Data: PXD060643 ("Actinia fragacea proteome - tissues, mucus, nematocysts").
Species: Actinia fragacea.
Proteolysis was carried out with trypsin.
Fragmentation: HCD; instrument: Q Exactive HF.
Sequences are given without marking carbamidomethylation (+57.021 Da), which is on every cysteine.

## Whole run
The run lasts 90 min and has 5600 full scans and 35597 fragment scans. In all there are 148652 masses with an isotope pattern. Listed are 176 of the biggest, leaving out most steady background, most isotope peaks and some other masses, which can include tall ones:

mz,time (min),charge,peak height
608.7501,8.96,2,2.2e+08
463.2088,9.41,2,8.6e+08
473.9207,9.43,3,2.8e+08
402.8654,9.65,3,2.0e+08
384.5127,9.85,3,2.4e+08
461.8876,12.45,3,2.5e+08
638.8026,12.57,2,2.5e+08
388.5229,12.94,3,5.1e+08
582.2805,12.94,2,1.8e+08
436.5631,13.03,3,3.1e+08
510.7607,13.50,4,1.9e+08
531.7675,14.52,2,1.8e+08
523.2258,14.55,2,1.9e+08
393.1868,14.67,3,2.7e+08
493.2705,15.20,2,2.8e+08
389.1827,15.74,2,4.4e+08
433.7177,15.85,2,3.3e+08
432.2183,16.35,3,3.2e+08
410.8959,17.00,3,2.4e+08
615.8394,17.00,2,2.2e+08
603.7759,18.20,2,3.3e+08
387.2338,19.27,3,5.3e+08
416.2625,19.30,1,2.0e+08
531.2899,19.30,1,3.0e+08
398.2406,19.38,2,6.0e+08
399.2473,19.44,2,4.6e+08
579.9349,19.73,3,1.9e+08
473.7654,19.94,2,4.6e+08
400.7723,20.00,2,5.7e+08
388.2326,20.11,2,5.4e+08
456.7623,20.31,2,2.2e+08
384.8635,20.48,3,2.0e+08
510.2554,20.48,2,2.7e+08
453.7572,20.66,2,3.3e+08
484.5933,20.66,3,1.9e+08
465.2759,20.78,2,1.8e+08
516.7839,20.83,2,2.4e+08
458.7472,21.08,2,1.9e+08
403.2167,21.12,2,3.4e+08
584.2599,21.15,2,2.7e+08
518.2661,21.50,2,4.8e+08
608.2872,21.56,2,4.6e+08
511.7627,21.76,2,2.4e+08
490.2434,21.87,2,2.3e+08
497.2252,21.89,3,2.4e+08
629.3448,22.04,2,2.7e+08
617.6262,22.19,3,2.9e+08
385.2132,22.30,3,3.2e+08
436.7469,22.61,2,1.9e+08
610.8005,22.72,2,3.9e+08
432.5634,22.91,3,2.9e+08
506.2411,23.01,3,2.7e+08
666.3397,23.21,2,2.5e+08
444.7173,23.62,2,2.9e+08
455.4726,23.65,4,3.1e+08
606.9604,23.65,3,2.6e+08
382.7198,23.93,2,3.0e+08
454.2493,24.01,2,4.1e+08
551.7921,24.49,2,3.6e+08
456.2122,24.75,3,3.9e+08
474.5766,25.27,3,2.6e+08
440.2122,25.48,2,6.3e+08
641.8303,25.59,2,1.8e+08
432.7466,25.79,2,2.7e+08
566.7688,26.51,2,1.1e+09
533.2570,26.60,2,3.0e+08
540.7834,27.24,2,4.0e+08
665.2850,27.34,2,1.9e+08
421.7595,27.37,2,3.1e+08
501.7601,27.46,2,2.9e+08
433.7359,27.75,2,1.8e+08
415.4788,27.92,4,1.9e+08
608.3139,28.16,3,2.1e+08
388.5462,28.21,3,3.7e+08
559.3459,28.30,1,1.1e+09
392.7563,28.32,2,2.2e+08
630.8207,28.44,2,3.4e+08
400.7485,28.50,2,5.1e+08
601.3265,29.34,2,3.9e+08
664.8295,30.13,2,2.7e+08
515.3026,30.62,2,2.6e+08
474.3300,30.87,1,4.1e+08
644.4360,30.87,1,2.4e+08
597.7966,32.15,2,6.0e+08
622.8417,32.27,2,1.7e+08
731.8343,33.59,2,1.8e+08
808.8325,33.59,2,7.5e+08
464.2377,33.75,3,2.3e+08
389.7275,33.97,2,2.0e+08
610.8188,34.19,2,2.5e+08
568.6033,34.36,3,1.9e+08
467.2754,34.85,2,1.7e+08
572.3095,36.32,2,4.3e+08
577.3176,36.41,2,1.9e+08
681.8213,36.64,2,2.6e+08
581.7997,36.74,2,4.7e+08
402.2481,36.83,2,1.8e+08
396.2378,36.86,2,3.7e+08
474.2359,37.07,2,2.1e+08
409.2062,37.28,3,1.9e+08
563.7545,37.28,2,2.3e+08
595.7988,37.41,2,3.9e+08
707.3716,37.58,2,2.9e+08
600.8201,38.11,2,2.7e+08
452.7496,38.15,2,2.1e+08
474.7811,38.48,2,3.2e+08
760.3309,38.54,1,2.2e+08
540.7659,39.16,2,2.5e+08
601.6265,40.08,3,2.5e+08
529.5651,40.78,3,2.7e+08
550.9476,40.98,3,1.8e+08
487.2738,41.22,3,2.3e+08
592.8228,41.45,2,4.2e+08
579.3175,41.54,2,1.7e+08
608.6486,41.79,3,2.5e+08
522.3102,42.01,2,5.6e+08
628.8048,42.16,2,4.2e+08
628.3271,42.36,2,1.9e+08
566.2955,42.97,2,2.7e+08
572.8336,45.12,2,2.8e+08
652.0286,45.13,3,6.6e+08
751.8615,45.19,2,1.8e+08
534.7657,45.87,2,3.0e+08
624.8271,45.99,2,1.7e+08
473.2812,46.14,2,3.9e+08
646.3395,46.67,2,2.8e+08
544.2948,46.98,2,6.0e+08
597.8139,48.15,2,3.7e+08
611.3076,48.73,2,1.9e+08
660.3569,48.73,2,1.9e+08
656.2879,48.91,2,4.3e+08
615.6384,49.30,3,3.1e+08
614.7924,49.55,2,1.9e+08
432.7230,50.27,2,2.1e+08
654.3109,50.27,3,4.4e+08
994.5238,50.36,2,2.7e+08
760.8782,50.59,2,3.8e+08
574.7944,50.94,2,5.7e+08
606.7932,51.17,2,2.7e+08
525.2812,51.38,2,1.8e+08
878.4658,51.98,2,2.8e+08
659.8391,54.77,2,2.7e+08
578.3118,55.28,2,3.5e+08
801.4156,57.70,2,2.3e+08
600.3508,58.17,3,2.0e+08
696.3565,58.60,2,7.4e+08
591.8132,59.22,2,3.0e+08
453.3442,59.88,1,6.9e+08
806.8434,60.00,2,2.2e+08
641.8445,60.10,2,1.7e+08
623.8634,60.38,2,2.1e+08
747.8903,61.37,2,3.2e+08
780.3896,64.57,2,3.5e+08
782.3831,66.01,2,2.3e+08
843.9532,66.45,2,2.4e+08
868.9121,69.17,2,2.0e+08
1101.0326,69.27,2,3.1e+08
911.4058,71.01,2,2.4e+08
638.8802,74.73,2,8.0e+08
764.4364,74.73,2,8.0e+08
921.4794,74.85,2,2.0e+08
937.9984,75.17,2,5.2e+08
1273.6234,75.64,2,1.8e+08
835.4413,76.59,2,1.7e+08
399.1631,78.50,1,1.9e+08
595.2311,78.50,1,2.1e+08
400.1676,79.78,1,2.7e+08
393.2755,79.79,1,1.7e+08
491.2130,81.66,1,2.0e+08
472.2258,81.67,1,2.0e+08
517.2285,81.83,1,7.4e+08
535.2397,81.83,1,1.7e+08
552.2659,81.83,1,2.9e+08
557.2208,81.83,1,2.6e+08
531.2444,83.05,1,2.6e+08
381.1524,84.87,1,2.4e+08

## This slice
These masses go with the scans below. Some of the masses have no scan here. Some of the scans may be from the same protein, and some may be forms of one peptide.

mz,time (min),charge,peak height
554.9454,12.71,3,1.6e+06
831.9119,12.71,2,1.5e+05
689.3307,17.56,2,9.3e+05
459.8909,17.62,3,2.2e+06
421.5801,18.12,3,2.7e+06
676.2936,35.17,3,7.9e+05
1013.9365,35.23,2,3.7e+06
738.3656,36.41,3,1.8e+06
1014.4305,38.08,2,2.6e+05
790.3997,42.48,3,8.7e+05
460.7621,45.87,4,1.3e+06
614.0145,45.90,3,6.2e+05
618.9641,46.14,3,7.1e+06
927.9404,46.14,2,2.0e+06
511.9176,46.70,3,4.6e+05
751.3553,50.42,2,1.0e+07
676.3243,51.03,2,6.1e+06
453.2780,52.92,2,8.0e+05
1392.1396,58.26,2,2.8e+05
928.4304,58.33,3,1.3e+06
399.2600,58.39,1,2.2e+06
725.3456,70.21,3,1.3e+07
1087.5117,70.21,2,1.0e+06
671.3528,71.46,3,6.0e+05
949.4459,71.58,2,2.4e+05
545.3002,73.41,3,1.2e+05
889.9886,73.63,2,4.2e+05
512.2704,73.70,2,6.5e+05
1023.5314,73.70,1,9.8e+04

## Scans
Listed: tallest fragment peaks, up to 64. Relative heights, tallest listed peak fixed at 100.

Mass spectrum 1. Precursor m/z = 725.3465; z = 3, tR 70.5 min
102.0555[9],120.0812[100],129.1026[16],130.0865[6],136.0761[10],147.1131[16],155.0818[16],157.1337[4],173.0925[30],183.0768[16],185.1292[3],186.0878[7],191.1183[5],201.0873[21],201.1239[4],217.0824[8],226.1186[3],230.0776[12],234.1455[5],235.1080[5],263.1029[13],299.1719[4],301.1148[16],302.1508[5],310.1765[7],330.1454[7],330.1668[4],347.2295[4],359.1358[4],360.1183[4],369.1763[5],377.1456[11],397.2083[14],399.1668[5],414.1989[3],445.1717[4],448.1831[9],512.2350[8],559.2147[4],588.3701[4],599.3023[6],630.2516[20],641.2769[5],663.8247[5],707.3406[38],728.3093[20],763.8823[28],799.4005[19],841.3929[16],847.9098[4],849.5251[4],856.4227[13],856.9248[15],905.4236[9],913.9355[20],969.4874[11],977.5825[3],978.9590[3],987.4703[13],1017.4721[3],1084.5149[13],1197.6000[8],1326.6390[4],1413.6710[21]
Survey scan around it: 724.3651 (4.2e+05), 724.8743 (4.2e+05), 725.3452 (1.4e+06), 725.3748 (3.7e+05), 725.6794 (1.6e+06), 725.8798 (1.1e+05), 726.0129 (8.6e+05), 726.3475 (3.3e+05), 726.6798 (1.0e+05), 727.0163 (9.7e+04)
Likeliest peptide: EAFDNAISELDKLSEDSYK
Match confidence: very strong
Protein: 14-3-3-like protein (LOC116304787, A0A6P8IWK4, Actinia tenebrosa)
Assignments:
  102.0555 a1
  120.0812 imm F
  129.1026 y1-H2O
  130.0865 y1-NH3
  136.0761 imm Y
  147.1131 y1
  157.1337 int. AI-CO
  173.0925 a2
  183.0768 b2-H2O
  185.1292 int. AI
  186.0878 int. NA
  201.0873 b2
  201.1239 int. IS
  217.0824 int. SE
  230.0776 int. DN
  235.1080 int. FD-CO
  263.1029 int. FD
  299.1719 int. NAI
  301.1148 int. DNA
  310.1765 y2
  330.1454 b3-H2O
  330.1668 int. ISE
  377.1456 int. FDN
  397.2083 y3
  414.1989 int. DNAI
  445.1717 b4-H2O
  448.1831 int. AFDN
  512.2350 y4
  559.2147 b5-H2O
  599.3023 y10^2+
  630.2516 b6-H2O
  641.2769 y5
  663.8247 y11^2+
  707.3406 y12^2+
  728.3093 y6
  763.8823 y13^2+
  799.4005 y14^2+
  841.3929 y7
  847.9098 y15-NH3^2+
  856.4227 y15^2+
  856.9248 y15^2+ isotope
  905.4236 y16-NH3^2+
  913.9355 y16^2+
  969.4874 y8
  978.9590 y17-NH3^2+
  987.4703 y17^2+
  1084.5149 y9
  1197.6000 y10
  1326.6390 y11
  1413.6710 y12

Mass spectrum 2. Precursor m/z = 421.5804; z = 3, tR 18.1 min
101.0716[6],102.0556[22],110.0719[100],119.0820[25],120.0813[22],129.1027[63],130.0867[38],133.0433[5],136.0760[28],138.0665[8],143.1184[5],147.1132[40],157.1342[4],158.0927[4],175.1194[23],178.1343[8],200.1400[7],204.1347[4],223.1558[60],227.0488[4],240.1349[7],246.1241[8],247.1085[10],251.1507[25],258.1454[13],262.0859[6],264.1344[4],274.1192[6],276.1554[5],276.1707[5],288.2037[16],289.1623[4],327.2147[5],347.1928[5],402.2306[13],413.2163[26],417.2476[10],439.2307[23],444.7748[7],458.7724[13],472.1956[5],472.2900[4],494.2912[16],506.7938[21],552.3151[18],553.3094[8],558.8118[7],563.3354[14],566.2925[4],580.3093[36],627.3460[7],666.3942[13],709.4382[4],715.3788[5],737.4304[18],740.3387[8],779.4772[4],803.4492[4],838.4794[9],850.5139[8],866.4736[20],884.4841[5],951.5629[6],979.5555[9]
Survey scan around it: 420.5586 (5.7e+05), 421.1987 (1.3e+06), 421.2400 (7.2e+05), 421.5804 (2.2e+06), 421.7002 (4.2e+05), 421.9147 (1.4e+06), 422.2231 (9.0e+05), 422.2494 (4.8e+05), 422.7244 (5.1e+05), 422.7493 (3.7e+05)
Likeliest peptide: HIGIRPEIAEK
Match confidence: very strong
Protein: Endonuclease/exonuclease/phosphatase family domain-containing protein 1 (LOC116292565, A0A6P8HH86, Actinia tenebrosa)
Assignments:
  102.0556 imm E
  110.0719 imm H
  129.1027 y1-H2O
  130.0867 y1-NH3
  147.1132 y1
  223.1558 a2
  251.1507 b2
  258.1454 y2-H2O
  276.1554 y2
  327.2147 int. GIR
  347.1928 y3
  402.2306 b7^2+
  458.7724 b8^2+
  494.2912 b9^2+
  506.7938 y9^2+
  558.8118 b10^2+
  563.3354 y10^2+
  803.4492 b7

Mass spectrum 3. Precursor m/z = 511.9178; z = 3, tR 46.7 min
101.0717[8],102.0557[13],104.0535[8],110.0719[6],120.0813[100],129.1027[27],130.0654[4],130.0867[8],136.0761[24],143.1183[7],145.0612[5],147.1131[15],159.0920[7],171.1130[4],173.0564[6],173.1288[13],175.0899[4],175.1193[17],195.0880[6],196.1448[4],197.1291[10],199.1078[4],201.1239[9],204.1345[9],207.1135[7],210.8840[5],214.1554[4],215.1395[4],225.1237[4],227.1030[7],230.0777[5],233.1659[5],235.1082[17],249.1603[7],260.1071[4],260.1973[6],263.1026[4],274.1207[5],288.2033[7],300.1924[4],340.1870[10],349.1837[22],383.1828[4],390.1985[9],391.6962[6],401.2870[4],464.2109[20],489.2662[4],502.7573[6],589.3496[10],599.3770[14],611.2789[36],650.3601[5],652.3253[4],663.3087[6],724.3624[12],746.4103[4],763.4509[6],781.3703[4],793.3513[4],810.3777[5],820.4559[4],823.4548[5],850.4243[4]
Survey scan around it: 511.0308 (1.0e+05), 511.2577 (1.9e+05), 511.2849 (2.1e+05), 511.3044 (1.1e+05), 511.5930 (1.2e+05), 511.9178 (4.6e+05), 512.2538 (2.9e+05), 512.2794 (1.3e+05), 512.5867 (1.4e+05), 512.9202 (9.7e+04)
Likeliest peptide: SKEFNGFLFDSSR
Match confidence: strong
Protein: Endonuclease/exonuclease/phosphatase family domain-containing protein 1 (LOC116292565, A0A6P8HH86, Actinia tenebrosa)
Assignments:
  102.0557 imm E
  120.0813 imm F
  175.1193 y1
  199.1078 b2-NH3
  349.1837 y3
  464.2109 y4
  611.2789 y5
  663.3087 b6
  724.3624 y6
  793.3513 b7-NH3
  810.3777 b7

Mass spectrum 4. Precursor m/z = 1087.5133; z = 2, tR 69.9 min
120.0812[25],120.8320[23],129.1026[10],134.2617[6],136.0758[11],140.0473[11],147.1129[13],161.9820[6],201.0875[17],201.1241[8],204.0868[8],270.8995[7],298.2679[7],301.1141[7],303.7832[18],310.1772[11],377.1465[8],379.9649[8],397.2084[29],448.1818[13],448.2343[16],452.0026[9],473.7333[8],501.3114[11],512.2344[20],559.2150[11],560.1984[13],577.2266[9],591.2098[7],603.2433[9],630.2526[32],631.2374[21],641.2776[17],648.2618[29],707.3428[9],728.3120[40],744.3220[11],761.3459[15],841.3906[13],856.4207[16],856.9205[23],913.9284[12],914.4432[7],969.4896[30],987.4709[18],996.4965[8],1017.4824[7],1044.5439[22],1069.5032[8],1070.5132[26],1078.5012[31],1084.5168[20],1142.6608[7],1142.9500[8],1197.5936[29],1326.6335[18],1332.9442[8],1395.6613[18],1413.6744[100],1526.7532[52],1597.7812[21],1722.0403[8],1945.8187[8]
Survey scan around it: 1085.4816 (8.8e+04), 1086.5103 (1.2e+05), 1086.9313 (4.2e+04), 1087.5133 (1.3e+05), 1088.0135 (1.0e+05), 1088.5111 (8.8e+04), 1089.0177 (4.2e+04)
The same neutral mass as scan 1, in a different charge state. Recurring here: that scan's y9, y10, y11, y12, y12^2+, y15^2+, y16^2+ and y17^2+.
Likeliest peptide: EAFDNAISELDKLSEDSYK
Match confidence: very strong
Protein: 14-3-3-like protein (LOC116304787, A0A6P8IWK4, Actinia tenebrosa)
Assignments:
  120.0812 imm F
  129.1026 y1-H2O
  136.0758 imm Y
  147.1129 y1
  201.0875 b2
  201.1241 int. IS
  301.1141 int. DNA
  310.1772 y2
  377.1465 int. FDN
  397.2084 y3
  448.1818 int. AFDN
  512.2344 y4
  559.2150 b5-H2O
  560.1984 b5-NH3
  577.2266 b5
  630.2526 b6-H2O
  631.2374 b6-NH3
  641.2776 y5
  648.2618 b6
  707.3428 y12^2+
  728.3120 y6
  744.3220 b7-NH3
  761.3459 b7
  841.3906 y7
  856.4207 y15^2+
  856.9205 y15^2+ isotope
  913.9284 y16^2+
  969.4896 y8
  987.4709 y17^2+
  1078.5012 precursor-H2O^2+
  1084.5168 y9
  1197.5936 y10
  1326.6335 y11
  1395.6613 y12-H2O
  1413.6744 y12
  1526.7532 y13
  1597.7812 y14

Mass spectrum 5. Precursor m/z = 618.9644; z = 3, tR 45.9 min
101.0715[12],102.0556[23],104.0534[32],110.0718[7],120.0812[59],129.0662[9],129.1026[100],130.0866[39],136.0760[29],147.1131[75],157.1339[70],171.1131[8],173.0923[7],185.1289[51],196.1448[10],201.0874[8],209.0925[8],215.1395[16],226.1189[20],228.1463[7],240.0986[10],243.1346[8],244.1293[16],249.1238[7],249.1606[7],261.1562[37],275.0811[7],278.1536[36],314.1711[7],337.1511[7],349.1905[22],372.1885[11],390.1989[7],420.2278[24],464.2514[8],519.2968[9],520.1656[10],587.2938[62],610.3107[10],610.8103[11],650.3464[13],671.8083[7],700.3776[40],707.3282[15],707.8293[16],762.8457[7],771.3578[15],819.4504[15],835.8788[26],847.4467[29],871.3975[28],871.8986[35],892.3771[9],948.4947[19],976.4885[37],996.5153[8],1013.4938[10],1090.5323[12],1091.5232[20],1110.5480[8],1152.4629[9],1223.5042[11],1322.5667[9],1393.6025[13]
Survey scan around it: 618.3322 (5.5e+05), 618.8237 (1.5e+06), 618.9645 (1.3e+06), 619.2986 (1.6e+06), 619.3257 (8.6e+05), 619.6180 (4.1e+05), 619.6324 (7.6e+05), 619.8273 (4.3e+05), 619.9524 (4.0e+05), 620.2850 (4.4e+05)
Likeliest peptide: LAEQAERYDEMVAAMK
Match confidence: very strong
Protein: 14-3-3-like protein (LOC116304787, A0A6P8IWK4, Actinia tenebrosa)
Assignments:
  101.0715 imm Q
  102.0556 imm E
  104.0534 imm M
  129.1026 y1-H2O
  130.0866 y1-NH3
  136.0760 imm Y
  147.1131 y1
  157.1339 a2
  185.1289 b2
  278.1536 y2
  314.1711 b3
  349.1905 y3
  420.2278 y4
  519.2968 y5
  671.8083 y11^2+
  707.3282 y12^2+
  707.8293 y12^2+ isotope
  762.8457 y13-NH3^2+
  771.3578 y13^2+
  835.8788 y14^2+
  871.3975 y15^2+
  871.8986 y15^2+ isotope

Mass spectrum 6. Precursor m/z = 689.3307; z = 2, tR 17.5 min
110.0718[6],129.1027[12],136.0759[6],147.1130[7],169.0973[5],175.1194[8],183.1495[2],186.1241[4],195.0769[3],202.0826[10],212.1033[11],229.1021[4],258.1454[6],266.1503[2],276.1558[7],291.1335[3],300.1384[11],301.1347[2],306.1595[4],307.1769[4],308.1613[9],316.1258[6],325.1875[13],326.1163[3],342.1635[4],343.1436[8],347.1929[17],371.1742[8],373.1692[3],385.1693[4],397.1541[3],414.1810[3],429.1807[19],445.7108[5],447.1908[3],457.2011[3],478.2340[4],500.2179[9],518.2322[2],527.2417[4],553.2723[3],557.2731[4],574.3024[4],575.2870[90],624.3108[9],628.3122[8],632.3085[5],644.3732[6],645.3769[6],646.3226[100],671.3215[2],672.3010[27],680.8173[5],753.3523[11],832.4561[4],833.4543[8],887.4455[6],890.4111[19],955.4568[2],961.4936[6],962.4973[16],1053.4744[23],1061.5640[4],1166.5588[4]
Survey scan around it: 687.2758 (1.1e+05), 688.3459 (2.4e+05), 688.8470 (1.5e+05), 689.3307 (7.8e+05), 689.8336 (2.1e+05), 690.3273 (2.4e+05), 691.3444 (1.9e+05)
Likeliest peptide: NPIYHEAGSAYR
Match confidence: very strong
Protein: Protein phosphatase 1 regulatory subunit 7-like (LOC116304666, A0A6P8IW43, Actinia tenebrosa)
Assignments:
  110.0718 imm H
  136.0759 imm Y
  175.1194 y1
  195.0769 b2-NH3
  212.1033 b2
  307.1769 b3-H2O
  308.1613 b3-NH3
  325.1875 b3
  445.7108 y8^2+
  518.2322 y9-H2O^2+
  527.2417 y9^2+
  553.2723 y5
  624.3108 y6
  632.3085 y11^2+
  680.8173 precursor-NH3^2+
  753.3523 y7
  890.4111 y8
  1053.4744 y9
  1166.5588 y10

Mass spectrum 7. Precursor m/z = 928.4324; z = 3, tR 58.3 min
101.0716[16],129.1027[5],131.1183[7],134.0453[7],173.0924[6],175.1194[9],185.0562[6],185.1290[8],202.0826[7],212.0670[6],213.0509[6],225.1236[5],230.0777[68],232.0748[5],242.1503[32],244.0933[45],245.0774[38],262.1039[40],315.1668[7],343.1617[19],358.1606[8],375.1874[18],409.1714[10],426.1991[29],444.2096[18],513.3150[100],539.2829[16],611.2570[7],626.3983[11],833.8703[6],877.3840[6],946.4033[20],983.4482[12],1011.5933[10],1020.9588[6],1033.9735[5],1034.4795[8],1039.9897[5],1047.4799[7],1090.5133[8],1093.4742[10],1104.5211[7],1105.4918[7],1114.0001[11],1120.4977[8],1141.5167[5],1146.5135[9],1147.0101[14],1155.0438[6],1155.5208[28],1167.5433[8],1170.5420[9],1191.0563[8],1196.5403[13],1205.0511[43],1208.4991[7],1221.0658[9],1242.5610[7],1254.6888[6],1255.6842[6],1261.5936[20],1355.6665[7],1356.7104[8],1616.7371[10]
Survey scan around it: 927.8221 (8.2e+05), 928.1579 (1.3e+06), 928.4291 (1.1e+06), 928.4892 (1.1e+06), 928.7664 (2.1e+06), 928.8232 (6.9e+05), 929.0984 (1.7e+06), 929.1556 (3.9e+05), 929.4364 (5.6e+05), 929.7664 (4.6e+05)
Likeliest peptide: DNLTLWTADHPSEEADRGETAVLQD
Match confidence: strong
Protein: 14-3-3-like protein (LOC116304787, A0A6P8IWK4, Actinia tenebrosa)
Assignments:
  101.0716 imm Q
  134.0453 y1
  173.0924 int. TA
  202.0826 a2
  212.0670 b2-H2O
  213.0509 b2-NH3
  230.0777 b2
  242.1503 int. LQ
  244.0933 y2-H2O
  245.0774 y2-NH3
  262.1039 y2
  315.1668 a3
  343.1617 b3
  358.1606 y3-NH3
  375.1874 y3
  426.1991 b4-H2O
  444.2096 b4
  539.2829 b5-H2O
  1020.9588 y19^2+
  1105.4918 y20-NH3^2+
  1114.0001 y20^2+
  1146.5135 b21-H2O^2+
  1147.0101 b21-NH3^2+
  1155.5208 b21^2+
  1167.5433 b10
  1170.5420 y21^2+
  1196.5403 b22-NH3^2+
  1205.0511 b22^2+
  1221.0658 y22^2+
  1261.5936 b23^2+
  1616.7371 y15

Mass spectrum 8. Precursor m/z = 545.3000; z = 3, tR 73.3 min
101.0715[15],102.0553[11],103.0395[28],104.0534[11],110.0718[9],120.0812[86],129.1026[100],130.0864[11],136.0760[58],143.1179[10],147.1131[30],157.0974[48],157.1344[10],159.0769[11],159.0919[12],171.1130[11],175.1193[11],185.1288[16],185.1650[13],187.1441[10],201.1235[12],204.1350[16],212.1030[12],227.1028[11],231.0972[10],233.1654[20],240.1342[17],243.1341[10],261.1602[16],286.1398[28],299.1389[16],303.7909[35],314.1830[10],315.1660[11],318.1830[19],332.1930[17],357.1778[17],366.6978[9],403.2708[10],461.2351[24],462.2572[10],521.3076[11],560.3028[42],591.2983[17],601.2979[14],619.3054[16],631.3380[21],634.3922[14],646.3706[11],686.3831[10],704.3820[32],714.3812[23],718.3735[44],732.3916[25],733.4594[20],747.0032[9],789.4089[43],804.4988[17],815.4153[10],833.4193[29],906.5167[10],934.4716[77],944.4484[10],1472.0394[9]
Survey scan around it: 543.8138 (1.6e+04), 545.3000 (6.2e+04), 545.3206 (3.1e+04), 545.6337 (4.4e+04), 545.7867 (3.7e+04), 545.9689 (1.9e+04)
Likeliest peptide: IGFIETAIASAVEQGK
Match confidence: very strong
Protein: Extended synaptotagmin-2-like (LOC116300826, A0A6P8IFY4, Actinia tenebrosa)
Assignments:
  101.0715 imm Q
  102.0553 imm E
  120.0812 imm F
  129.1026 y1-H2O
  130.0864 y1-NH3
  143.1179 a2
  147.1131 y1
  171.1130 b2
  204.1350 y2
  314.1830 y3-H2O
  315.1660 y3-NH3
  318.1830 b3
  332.1930 y3
  357.1778 int. VEQ
  461.2351 y4
  560.3028 b5
  631.3380 y6
  714.3812 b7-H2O
  718.3735 y7
  732.3916 b7
  789.4089 y8

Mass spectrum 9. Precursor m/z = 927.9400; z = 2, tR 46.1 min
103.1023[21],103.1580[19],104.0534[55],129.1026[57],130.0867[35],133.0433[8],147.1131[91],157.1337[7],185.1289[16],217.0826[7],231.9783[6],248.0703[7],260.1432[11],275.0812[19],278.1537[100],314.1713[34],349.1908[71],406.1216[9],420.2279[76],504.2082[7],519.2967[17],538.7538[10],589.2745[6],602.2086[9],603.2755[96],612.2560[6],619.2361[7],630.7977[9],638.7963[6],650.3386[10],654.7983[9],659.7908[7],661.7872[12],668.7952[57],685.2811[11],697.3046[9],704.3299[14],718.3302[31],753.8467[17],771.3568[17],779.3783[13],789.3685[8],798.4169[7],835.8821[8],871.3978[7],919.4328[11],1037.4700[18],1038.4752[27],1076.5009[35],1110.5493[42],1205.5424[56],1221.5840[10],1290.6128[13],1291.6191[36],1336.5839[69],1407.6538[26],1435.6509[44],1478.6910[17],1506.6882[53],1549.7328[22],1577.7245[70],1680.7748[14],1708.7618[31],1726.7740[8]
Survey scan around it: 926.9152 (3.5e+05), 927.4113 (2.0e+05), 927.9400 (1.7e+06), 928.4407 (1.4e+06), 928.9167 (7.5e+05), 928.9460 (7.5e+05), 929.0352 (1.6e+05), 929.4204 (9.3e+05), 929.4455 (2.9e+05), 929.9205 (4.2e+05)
The same neutral mass as scan 5, at another charge and at about the same time. Recurring here: scan 5's y1, y2, y3, y4, y5, y13^2+, y14^2+ and y15^2+.
Likeliest peptide: LAEQAERYDEMVAAMK
Match confidence: very strong
Protein: 14-3-3-like protein (LOC116304787, A0A6P8IWK4, Actinia tenebrosa)
Assignments:
  104.0534 imm M
  129.1026 y1-H2O
  130.0867 y1-NH3
  147.1131 y1
  157.1337 a2
  185.1289 b2
  260.1432 y2-H2O
  278.1537 y2
  314.1713 b3
  349.1908 y3
  420.2279 y4
  519.2967 y5
  538.7538 b9^2+
  603.2755 b10^2+
  650.3386 y6
  659.7908 b11-H2O^2+
  668.7952 b11^2+
  718.3302 b12^2+
  753.8467 b13^2+
  771.3568 y13^2+
  779.3783 y7
  789.3685 b14^2+
  798.4169 b7
  835.8821 y14^2+
  871.3978 y15^2+
  919.4328 precursor-NH3^2+
  1076.5009 b9
  1205.5424 b10
  1336.5839 b11
  1407.6538 a12
  1435.6509 b12
  1478.6910 a13
  1506.6882 b13
  1549.7328 a14
  1577.7245 b14
  1680.7748 a15
  1708.7618 b15

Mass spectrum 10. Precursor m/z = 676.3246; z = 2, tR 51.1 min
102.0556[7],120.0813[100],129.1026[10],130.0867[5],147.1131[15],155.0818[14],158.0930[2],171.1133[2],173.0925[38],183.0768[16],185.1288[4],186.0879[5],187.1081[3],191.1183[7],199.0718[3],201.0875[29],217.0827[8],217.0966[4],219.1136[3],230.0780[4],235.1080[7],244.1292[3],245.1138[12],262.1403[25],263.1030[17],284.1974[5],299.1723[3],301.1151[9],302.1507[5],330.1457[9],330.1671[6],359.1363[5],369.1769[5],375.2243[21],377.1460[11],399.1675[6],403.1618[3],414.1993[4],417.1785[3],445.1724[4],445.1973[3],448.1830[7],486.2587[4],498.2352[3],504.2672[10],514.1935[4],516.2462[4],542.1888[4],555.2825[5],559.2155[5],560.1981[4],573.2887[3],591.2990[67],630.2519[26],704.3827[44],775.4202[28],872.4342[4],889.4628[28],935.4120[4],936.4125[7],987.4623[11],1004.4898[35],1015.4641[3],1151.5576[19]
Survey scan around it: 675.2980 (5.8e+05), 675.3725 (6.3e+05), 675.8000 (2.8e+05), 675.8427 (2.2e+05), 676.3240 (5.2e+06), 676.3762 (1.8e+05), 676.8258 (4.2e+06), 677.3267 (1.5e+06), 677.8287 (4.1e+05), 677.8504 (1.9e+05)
Relative to scan 4, the neutral mass is about 822.38 Da lighter. Shared peaks include that scan's b2 and y1. Moved by the same mass: that scan's y9 to 262.1403 (y2 here), y10 to 375.2243 (y3 here), y11 to 504.2672 (y4 here), y12 to 591.2990 (y5 here), y13 to 704.3827 (y6 here).
Likeliest peptide: EAFDNAISELDK
Match confidence: very strong
Protein: 14-3-3-like protein (LOC116304787, A0A6P8IWK4, Actinia tenebrosa)
Assignments:
  102.0556 a1
  120.0813 imm F
  129.1026 y1-H2O
  130.0867 y1-NH3
  147.1131 y1
  158.0930 int. NA-CO
  173.0925 a2
  183.0768 b2-H2O
  185.1288 int. AI
  186.0879 int. NA
  191.1183 int. AF-CO
  199.0718 int. SE-H2O
  201.0875 b2
  217.0827 int. SE
  219.1136 int. AF
  230.0780 int. DN
  235.1080 int. FD-CO
  244.1292 y2-H2O
  245.1138 y2-NH3
  262.1403 y2
  263.1030 int. FD
  299.1723 int. NAI
  301.1151 int. DNA
  330.1457 b3-H2O
  330.1671 int. ISE
  375.2243 y3
  377.1460 int. FDN
  414.1993 int. DNAI
  445.1724 b4-H2O
  448.1830 int. AFDN
  486.2587 y4-H2O
  504.2672 y4
  559.2155 b5-H2O
  560.1981 b5-NH3
  573.2887 y5-H2O
  591.2990 y5
  630.2519 b6-H2O
  704.3827 y6
  775.4202 y7
  872.4342 y8-NH3
  889.4628 y8
  987.4623 y9-NH3
  1004.4898 y9
  1151.5576 y10

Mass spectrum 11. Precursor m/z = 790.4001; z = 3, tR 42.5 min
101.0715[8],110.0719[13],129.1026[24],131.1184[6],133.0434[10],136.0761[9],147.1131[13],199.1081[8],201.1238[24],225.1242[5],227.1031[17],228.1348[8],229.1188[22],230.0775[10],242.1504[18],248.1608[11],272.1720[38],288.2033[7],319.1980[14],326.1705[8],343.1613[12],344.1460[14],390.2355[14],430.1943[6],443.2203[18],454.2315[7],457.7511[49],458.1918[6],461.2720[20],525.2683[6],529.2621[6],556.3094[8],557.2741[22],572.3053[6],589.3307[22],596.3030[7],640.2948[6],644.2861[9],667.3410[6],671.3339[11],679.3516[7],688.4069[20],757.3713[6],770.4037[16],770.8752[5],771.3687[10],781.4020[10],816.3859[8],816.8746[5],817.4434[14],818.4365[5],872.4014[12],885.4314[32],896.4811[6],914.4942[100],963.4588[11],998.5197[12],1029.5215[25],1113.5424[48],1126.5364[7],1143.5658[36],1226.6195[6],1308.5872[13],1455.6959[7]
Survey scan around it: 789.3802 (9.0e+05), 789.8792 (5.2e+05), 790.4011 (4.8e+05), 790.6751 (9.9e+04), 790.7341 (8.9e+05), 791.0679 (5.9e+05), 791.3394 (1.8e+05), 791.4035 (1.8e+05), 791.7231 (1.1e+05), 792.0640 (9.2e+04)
Likeliest peptide: unknown

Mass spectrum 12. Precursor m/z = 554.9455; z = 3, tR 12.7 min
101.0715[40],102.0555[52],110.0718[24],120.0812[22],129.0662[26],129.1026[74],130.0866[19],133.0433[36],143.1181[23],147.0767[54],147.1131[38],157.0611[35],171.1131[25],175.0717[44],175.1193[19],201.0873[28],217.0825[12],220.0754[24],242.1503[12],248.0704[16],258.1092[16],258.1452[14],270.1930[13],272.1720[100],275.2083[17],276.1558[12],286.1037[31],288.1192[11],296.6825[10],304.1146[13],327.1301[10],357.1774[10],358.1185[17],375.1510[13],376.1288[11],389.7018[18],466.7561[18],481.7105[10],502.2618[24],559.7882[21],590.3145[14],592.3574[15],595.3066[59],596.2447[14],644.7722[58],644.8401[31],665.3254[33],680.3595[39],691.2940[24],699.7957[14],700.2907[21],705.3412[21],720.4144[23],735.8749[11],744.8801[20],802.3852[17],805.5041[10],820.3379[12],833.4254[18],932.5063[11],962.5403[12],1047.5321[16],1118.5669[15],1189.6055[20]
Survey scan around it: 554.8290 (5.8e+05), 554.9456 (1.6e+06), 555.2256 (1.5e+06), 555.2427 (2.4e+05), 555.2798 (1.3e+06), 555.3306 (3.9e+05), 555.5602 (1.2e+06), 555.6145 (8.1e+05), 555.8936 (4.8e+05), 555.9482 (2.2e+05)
Likeliest peptide: SSEAVAADVKDEGEKK
Match confidence: very strong
Protein: Claspin-like (LOC116292010, A0A6P8HR02, Actinia tenebrosa)
Assignments:
  102.0555 imm E
  129.1026 y1-H2O
  130.0866 y1-NH3
  147.0767 a2
  147.1131 y1
  157.0611 b2-H2O
  175.0717 b2
  242.1503 int. AVA
  258.1092 int. AAD
  275.2083 y2
  286.1037 b3-H2O
  288.1192 int. SEA
  304.1146 b3
  357.1774 int. VAAD
  375.1510 b4
  466.7561 y8^2+
  559.7882 y10^2+
  590.3145 y5
  595.3066 y11^2+
  644.8401 y12^2+
  680.3595 y13^2+
  705.3412 y6
  735.8749 y14-H2O^2+
  744.8801 y14^2+
  932.5063 y8
  1047.5321 y9
  1118.5669 y10
  1189.6055 y11

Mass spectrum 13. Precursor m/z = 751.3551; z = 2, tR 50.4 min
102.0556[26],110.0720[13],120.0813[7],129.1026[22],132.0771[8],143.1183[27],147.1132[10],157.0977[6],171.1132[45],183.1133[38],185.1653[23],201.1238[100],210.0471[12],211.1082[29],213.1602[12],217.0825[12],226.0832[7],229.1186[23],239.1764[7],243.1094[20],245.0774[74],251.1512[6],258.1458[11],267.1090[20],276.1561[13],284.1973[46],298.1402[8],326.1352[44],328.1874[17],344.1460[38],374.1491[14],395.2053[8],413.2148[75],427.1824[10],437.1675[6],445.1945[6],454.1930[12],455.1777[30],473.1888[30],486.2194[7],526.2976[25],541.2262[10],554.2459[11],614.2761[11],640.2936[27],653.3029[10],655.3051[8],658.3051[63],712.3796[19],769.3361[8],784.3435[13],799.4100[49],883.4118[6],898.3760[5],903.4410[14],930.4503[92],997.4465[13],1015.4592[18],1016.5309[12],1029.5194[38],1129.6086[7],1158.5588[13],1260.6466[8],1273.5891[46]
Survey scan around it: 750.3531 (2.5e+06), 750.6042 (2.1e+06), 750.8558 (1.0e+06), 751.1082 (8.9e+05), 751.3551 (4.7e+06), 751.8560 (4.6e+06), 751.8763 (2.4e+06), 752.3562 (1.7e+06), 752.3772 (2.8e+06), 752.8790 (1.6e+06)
Likeliest peptide: unknown

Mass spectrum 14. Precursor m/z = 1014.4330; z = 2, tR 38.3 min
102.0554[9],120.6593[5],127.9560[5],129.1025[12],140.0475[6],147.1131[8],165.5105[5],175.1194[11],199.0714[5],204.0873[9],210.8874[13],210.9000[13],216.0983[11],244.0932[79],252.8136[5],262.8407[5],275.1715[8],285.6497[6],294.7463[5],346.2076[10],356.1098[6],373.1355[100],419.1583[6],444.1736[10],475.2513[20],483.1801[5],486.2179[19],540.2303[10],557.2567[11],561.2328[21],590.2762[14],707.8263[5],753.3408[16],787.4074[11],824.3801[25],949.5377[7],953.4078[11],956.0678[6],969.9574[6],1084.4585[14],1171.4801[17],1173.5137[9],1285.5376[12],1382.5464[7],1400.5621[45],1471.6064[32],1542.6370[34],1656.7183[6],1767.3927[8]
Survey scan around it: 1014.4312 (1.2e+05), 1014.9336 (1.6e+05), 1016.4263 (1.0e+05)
Likeliest peptide: NEEIAAN[Deamidated]NSMEAYDEAQK
Match confidence: strong
Protein: 14-3-3-like protein (LOC116304787, A0A6P8IWK4, Actinia tenebrosa)
Assignments:
  102.0554 imm E
  129.1025 y1-H2O
  147.1131 y1
  216.0983 a2
  244.0932 b2
  275.1715 y2
  346.2076 y3
  356.1098 b3-NH3
  373.1355 b3
  419.1583 int. SMEA
  444.1736 int. DEAQ
  475.2513 y4
  486.2179 b4
  540.2303 b5-NH3
  557.2567 b5
  590.2762 y5
  753.3408 y6
  824.3801 y7
  1084.4585 y9
  1171.4801 y10
  1285.5376 y11
  1382.5464 y12-H2O
  1400.5621 y12
  1471.6064 y13
  1542.6370 y14

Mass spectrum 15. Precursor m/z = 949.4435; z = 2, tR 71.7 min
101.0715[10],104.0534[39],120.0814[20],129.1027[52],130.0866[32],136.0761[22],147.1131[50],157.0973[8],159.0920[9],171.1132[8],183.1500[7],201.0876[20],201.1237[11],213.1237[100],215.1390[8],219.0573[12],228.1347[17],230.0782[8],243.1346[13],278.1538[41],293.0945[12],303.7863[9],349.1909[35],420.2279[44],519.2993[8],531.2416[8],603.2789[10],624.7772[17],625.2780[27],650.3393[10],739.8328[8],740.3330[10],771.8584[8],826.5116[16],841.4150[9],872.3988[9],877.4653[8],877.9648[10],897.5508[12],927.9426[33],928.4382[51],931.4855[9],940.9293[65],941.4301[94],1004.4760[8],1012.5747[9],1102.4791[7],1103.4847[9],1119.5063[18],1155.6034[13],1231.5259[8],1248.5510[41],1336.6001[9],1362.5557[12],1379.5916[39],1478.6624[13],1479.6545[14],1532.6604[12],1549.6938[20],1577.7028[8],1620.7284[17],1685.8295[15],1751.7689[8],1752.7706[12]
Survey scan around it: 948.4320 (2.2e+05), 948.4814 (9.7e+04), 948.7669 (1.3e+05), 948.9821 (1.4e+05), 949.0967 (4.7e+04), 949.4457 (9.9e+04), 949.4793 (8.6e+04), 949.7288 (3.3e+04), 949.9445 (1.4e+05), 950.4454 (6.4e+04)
Compared with scan 5, this peptide measures about 43.00 Da heavier. Shared peaks include that scan's y1, y2, y3, y4 and y5. Moved by the same mass: that scan's b2 to 228.1347.
Likeliest peptide: [Carbamyl]-LAEQAERYDEMVAAMK
Match confidence: moderate
Protein: 14-3-3-like protein (LOC116304787, A0A6P8IWK4, Actinia tenebrosa), if the peptide is right
Assignments:
  101.0715 imm Q
  104.0534 imm M
  129.1027 a1
  130.0866 y1-NH3
  136.0761 imm Y
  147.1131 y1
  157.0973 b1
  171.1132 int. VA
  201.0876 int. AE
  228.1347 b2
  278.1538 y2
  349.1909 y3
  420.2279 y4
  519.2993 y5
  624.7772 b10^2+
  650.3393 y6
  739.8328 b12^2+
  740.3330 b12^2+ isotope
  841.4150 b7
  940.9293 precursor-NH3^2+
  941.4301 precursor-NH3^2+ isotope
  1004.4760 b8
  1102.4791 b9-NH3
  1103.4847 b9-NH3 isotope
  1119.5063 b9
  1231.5259 b10-NH3
  1248.5510 b10
  1362.5557 b11-NH3
  1379.5916 b11
  1478.6624 b12
  1479.6545 b12 isotope
  1532.6604 b13-NH3
  1549.6938 b13
  1620.7284 b14
  1751.7689 b15
  1752.7706 b15 isotope

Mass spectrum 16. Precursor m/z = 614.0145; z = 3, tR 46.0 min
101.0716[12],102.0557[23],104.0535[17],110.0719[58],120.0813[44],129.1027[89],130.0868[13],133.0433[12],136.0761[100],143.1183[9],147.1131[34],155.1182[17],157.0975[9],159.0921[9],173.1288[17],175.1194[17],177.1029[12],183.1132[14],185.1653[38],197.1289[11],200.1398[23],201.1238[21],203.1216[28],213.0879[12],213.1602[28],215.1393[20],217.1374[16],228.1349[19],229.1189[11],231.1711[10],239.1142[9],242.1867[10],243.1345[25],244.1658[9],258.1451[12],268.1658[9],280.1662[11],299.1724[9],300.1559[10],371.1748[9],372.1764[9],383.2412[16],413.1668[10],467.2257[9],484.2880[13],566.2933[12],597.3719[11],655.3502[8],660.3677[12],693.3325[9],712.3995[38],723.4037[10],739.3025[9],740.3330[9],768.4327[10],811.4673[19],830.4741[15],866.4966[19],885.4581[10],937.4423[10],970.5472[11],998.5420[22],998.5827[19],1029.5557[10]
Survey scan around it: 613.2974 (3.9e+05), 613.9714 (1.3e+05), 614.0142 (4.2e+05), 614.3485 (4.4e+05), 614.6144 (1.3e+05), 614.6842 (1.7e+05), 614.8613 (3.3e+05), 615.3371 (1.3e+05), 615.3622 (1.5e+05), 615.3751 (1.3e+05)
Likeliest peptide: VLLKPDAEYVDLTHVK
Match confidence: very strong
Protein: Protein phosphatase 1 regulatory subunit 7-like (LOC116304666, A0A6P8IW43, Actinia tenebrosa)
Assignments:
  102.0557 imm E
  110.0719 imm H
  129.1027 y1-H2O
  130.0868 y1-NH3
  136.0761 imm Y
  147.1131 y1
  185.1653 a2
  213.1602 b2
  383.2412 y3
  413.1668 int. PDAE
  467.2257 int. DLTH
  484.2880 y4
  597.3719 y5
  712.3995 y6
  811.4673 y7
  866.4966 b8
  1029.5557 b9

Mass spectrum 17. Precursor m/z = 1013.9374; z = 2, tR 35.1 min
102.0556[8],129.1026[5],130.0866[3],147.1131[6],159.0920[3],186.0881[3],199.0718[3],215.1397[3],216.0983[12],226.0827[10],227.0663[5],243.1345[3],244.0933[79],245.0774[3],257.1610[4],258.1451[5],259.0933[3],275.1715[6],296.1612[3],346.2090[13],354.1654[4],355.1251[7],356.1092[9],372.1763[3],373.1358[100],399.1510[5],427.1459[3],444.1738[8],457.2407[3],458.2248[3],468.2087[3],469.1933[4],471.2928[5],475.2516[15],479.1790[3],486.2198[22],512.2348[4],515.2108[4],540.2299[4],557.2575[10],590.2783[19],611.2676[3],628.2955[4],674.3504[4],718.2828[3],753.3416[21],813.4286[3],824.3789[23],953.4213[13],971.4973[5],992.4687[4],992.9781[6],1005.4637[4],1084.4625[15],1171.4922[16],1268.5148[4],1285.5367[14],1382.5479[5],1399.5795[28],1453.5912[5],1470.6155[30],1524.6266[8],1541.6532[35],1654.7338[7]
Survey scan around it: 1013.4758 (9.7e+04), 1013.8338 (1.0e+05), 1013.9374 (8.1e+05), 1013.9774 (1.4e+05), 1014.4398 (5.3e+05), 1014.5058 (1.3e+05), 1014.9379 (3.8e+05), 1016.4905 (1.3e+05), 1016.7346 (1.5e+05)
Against scan 14, the neutral mass is about 0.99 Da lighter. Shared peaks include that scan's y3, y4, y5, y6, y7, y9, y10 and y11. Moved by the same mass: scan 14's y12 to 1399.5795, y13 to 1470.6155, y14 to 1541.6532.
Likeliest peptide: NEEIAANNSMEAYDEAQK
Match confidence: very strong
Protein: 14-3-3-like protein (LOC116304787, A0A6P8IWK4, Actinia tenebrosa)
Assignments:
  102.0556 imm E
  129.1026 y1-H2O
  130.0866 y1-NH3
  147.1131 y1
  186.0881 int. AN
  215.1397 int. EI-CO
  216.0983 a2
  226.0827 b2-H2O
  227.0663 b2-NH3
  243.1345 int. EI
  244.0933 b2
  245.0774 int. DE
  257.1610 y2-H2O
  258.1451 y2-NH3
  259.0933 int. EE
  275.1715 y2
  346.2090 y3
  354.1654 int. EEI-H2O
  355.1251 b3-H2O
  356.1092 b3-NH3
  372.1763 int. EEI
  373.1358 b3
  444.1738 int. DEAQ
  457.2407 y4-H2O
  458.2248 y4-NH3
  468.2087 b4-H2O
  469.1933 b4-NH3
  475.2516 y4
  479.1790 int. EAYD
  486.2198 b4
  540.2299 b5-NH3
  557.2575 b5
  590.2783 y5
  611.2676 b6-NH3
  628.2955 b6
  753.3416 y6
  824.3789 y7
  953.4213 y8
  1084.4625 y9
  1171.4922 y10
  1268.5148 y11-NH3
  1285.5367 y11
  1382.5479 y12-NH3
  1399.5795 y12
  1453.5912 y13-NH3
  1470.6155 y13
  1524.6266 y14-NH3
  1541.6532 y14
  1654.7338 y15

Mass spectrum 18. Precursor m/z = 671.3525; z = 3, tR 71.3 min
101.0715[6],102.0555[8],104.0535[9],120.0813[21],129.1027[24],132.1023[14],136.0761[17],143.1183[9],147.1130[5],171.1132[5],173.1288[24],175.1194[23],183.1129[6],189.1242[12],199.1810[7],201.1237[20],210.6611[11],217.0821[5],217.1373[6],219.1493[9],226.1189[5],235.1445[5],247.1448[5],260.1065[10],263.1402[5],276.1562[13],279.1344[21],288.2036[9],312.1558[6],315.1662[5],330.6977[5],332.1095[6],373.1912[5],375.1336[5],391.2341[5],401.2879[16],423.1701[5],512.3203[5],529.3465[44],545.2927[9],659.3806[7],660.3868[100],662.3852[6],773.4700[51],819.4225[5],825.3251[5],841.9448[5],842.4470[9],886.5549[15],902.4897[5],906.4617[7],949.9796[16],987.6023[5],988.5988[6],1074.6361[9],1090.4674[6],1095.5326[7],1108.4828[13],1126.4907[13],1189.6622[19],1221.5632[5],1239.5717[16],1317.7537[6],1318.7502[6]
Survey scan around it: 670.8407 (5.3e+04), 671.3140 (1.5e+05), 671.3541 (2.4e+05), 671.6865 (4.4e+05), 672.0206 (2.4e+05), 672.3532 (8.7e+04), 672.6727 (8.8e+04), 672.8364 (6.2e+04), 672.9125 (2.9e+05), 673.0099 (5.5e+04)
Likeliest peptide: LSEDSYKDSTLIMQLLR
Match confidence: very strong
Protein: 14-3-3-like protein (LOC116304787, A0A6P8IWK4, Actinia tenebrosa)
Assignments:
  101.0715 imm Q
  102.0555 imm E
  104.0535 imm M
  136.0761 imm Y
  173.1288 a2
  175.1194 y1
  183.1129 b2-H2O
  201.1237 b2
  217.0821 int. SE
  260.1065 int. MQ
  288.2036 y2
  312.1558 b3-H2O
  330.6977 y5^2+
  332.1095 int. SED
  373.1912 int. IMQ
  401.2879 y3
  512.3203 y4-NH3
  529.3465 y4
  659.3806 y11^2+
  660.3868 y5
  773.4700 y6
  841.9448 y14^2+
  842.4470 y14^2+ isotope
  886.5549 y7
  906.4617 y15^2+
  949.9796 y16^2+
  987.6023 y8
  988.5988 y8 isotope
  1074.6361 y9
  1108.4828 b10-H2O
  1126.4907 b10
  1189.6622 y10
  1221.5632 b11-H2O
  1239.5717 b11
  1317.7537 y11
  1318.7502 y11 isotope

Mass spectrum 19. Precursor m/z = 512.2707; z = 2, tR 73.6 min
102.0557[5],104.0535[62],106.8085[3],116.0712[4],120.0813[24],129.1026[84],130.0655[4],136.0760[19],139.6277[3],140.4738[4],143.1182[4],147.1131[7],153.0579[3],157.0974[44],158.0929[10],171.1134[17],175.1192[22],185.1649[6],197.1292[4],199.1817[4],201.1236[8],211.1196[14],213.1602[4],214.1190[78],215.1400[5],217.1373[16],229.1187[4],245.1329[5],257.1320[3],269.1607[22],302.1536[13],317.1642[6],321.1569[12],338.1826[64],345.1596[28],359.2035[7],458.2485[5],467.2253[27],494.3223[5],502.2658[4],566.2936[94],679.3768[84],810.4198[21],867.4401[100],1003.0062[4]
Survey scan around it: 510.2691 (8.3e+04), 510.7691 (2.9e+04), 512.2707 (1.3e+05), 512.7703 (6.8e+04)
Likeliest peptide: [Carbamyl]-LGMIVEYR
Match confidence: strong
Protein: 14-3-3-like protein (LOC116304787, A0A6P8IWK4, Actinia tenebrosa)
Assignments:
  102.0557 imm E
  104.0535 imm M
  129.1026 a1
  136.0760 imm Y
  157.0974 b1
  158.0929 y1-NH3
  175.1192 y1
  185.1649 int. IV-CO
  201.1236 int. VE-CO
  213.1602 int. IV
  214.1190 b2
  217.1373 int. MI-CO
  229.1187 int. VE
  245.1329 int. MI
  302.1536 int. GMI
  317.1642 a3
  321.1569 y2-NH3
  338.1826 y2
  345.1596 b3
  458.2485 b4
  467.2253 y3
  566.2936 y4
  679.3768 y5
  810.4198 y6
  867.4401 y7

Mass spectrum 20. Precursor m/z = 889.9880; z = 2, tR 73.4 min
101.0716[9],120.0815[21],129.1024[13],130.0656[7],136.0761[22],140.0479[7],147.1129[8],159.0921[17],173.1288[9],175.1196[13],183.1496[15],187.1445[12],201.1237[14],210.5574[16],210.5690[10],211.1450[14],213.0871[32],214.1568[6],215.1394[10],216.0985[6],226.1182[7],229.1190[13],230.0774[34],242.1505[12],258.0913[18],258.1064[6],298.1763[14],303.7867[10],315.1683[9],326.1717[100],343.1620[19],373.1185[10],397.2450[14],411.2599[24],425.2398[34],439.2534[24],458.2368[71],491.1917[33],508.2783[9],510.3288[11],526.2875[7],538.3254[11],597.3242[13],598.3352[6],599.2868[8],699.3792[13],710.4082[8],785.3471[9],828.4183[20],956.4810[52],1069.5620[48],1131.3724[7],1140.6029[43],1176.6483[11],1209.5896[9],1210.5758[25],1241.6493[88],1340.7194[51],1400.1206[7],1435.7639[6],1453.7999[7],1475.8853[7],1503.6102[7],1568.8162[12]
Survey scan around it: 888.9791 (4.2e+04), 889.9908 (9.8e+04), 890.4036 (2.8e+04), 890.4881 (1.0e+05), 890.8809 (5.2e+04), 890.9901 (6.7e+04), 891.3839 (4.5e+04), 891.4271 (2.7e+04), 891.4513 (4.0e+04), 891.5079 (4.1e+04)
Likeliest peptide: unassigned

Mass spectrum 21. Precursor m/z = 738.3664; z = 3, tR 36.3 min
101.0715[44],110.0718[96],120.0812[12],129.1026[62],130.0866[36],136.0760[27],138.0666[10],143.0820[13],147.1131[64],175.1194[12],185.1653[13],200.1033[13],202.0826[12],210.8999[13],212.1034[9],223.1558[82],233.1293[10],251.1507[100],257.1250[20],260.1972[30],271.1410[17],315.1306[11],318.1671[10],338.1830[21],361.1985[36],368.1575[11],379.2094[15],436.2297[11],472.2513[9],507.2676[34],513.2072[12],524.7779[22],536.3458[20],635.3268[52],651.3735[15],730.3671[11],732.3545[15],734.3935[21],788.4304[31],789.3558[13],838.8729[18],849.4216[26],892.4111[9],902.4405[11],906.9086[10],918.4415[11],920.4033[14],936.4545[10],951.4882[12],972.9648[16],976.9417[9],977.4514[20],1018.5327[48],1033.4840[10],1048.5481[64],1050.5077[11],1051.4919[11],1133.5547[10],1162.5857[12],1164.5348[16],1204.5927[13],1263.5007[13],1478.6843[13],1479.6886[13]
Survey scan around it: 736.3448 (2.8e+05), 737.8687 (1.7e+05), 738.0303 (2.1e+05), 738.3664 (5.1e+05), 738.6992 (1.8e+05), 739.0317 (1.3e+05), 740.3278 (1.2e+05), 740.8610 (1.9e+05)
Likeliest peptide: MLVQM[Oxidation]WPFLGDMVCDILK via the M+1 peak
Match confidence: very weak
Lower-ranked matches: MLVQMW[Oxidation]PFLGDMVCDILK via the M+1 peak, very weak
Protein: Extended synaptotagmin-2-like (LOC116300826, A0A6P8IFY4, Actinia tenebrosa), if the peptide is right
Assignments for the leading candidate:
  101.0715 imm Q
  120.0812 imm F
  129.1026 y1-H2O
  130.0866 y1-NH3
  147.1131 y1
  260.1972 y2
  472.2513 b4
  730.3671 y6-NH3
  732.3545 precursor-NH3^3+
  902.4405 b7
  1033.4840 y9-NH3
  1050.5077 y9
  1162.5857 b9

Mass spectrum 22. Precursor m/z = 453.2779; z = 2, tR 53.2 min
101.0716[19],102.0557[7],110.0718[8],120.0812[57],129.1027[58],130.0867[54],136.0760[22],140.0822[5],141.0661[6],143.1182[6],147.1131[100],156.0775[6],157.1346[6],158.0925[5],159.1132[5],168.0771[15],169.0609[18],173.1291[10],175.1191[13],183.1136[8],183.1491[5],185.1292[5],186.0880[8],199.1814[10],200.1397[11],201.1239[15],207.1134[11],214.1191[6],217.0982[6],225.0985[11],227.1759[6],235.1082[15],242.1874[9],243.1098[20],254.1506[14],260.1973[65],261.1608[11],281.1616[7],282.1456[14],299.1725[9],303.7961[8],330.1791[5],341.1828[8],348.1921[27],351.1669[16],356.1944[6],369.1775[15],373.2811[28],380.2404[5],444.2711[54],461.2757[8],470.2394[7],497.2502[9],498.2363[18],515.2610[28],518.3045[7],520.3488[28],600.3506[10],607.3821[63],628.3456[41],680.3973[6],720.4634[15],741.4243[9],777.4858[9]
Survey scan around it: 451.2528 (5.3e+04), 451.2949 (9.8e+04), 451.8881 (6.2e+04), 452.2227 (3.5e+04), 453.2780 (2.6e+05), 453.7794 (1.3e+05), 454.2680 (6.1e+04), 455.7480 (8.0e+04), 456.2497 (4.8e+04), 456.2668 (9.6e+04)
Likeliest peptide: QGLSFLLK
Match confidence: very strong
Protein: Extended synaptotagmin-2-like (LOC116300826, A0A6P8IFY4, Actinia tenebrosa)
Assignments:
  101.0716 a1
  120.0812 imm F
  129.1027 y1-H2O
  130.0867 y1-NH3
  147.1131 y1
  158.0925 a2
  168.0771 b2-H2O
  169.0609 b2-NH3
  173.1291 int. LS-CO
  183.1136 int. LS-H2O
  186.0880 b2
  199.1814 int. LL-CO
  201.1239 int. LS
  207.1134 int. SF-CO
  217.0982 int. SF-H2O
  227.1759 int. LL
  235.1082 int. SF
  242.1874 y2-H2O
  260.1973 y2
  261.1608 int. FL
  281.1616 b3-H2O
  282.1456 b3-NH3
  299.1725 b3
  330.1791 int. LSF-H2O
  348.1921 int. LSF
  369.1775 b4-NH3
  373.2811 y3
  380.2404 y7-H2O^2+
  444.2711 precursor-H2O^2+
  461.2757 int. LSFL
  515.2610 b5-H2O
  520.3488 y4
  607.3821 y5
  628.3456 b6-H2O
  720.4634 y6
  741.4243 b7-H2O
  777.4858 y7

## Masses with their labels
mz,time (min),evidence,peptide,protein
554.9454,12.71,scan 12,SSEAVAADVKDEGEKK,Claspin-like (A0A6P8HR02)
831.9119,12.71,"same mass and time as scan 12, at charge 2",SSEAVAADVKDEGEKK,Claspin-like (A0A6P8HR02)
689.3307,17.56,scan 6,NPIYHEAGSAYR,Protein phosphatase 1 regulatory subunit 7-like (A0A6P8IW43)
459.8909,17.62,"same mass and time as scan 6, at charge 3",NPIYHEAGSAYR,Protein phosphatase 1 regulatory subunit 7-like (A0A6P8IW43)
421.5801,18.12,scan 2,HIGIRPEIAEK,Endonuclease/exonuclease/phosphatase family domain-containing protein 1 (A0A6P8HH86)
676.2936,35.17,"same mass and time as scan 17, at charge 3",NEEIAANNSMEAYDEAQK,14-3-3-like protein (A0A6P8IWK4)
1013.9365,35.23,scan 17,NEEIAANNSMEAYDEAQK,14-3-3-like protein (A0A6P8IWK4)
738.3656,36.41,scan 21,MLVQM[Oxidation]WPFLGDMVCDILK via the M+1 peak (only a guess),"Extended synaptotagmin-2-like (A0A6P8IFY4), if the peptide is right"
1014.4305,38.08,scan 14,NEEIAAN[Deamidated]NSMEAYDEAQK,14-3-3-like protein (A0A6P8IWK4)
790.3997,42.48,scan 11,unassigned,-
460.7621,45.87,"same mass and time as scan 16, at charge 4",VLLKPDAEYVDLTHVK,Protein phosphatase 1 regulatory subunit 7-like (A0A6P8IW43)
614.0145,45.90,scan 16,VLLKPDAEYVDLTHVK,Protein phosphatase 1 regulatory subunit 7-like (A0A6P8IW43)
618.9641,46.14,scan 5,LAEQAERYDEMVAAMK,14-3-3-like protein (A0A6P8IWK4)
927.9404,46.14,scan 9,LAEQAERYDEMVAAMK,14-3-3-like protein (A0A6P8IWK4)
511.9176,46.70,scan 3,SKEFNGFLFDSSR,Endonuclease/exonuclease/phosphatase family domain-containing protein 1 (A0A6P8HH86)
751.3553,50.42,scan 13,unassigned,-
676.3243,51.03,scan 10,EAFDNAISELDK,14-3-3-like protein (A0A6P8IWK4)
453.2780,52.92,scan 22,QGLSFLLK,Extended synaptotagmin-2-like (A0A6P8IFY4)
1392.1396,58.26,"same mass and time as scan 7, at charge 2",DNLTLWTADHPSEEADRGETAVLQD,14-3-3-like protein (A0A6P8IWK4)
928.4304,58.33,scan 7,DNLTLWTADHPSEEADRGETAVLQD,14-3-3-like protein (A0A6P8IWK4)
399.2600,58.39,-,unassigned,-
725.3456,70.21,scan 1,EAFDNAISELDKLSEDSYK,14-3-3-like protein (A0A6P8IWK4)
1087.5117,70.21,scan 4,EAFDNAISELDKLSEDSYK,14-3-3-like protein (A0A6P8IWK4)
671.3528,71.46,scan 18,LSEDSYKDSTLIMQLLR,14-3-3-like protein (A0A6P8IWK4)
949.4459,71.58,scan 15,[Carbamyl]-LAEQAERYDEMVAAMK (uncertain),"14-3-3-like protein (A0A6P8IWK4), if the peptide is right"
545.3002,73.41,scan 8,IGFIETAIASAVEQGK,Extended synaptotagmin-2-like (A0A6P8IFY4)
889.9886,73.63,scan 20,unassigned,-
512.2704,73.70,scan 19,[Carbamyl]-LGMIVEYR,14-3-3-like protein (A0A6P8IWK4)
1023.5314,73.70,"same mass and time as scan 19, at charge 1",[Carbamyl]-LGMIVEYR,14-3-3-like protein (A0A6P8IWK4)

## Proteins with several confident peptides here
- Scans 1, 4, 5, 7, 9, 10, 14, 17, 18 and 19: 7 peptides of 14-3-3-like protein (LOC116304787, A0A6P8IWK4, Actinia tenebrosa). These scans cover residues 13-28, 80-87, 143-160 and 200-253 of its 260 residues. Scan 15 may belong here too.
- Scans 2 and 3: 2 peptides of Endonuclease/exonuclease/phosphatase family domain-containing protein 1 (LOC116292565, A0A6P8HH86, Actinia tenebrosa). These scans cover residues 13-23 and 329-341 of its 543 residues.
- Scans 6 and 16: 2 peptides of Protein phosphatase 1 regulatory subunit 7-like (LOC116304666, A0A6P8IW43, Actinia tenebrosa). These scans cover residues 24-39 and 283-294 of its 313 residues.
- Scans 8 and 22: 2 peptides of Extended synaptotagmin-2-like (LOC116300826, A0A6P8IFY4, Actinia tenebrosa). These scans cover residues 1155-1170 and 1260-1267 of its 1528 residues. Scan 21 may belong here too.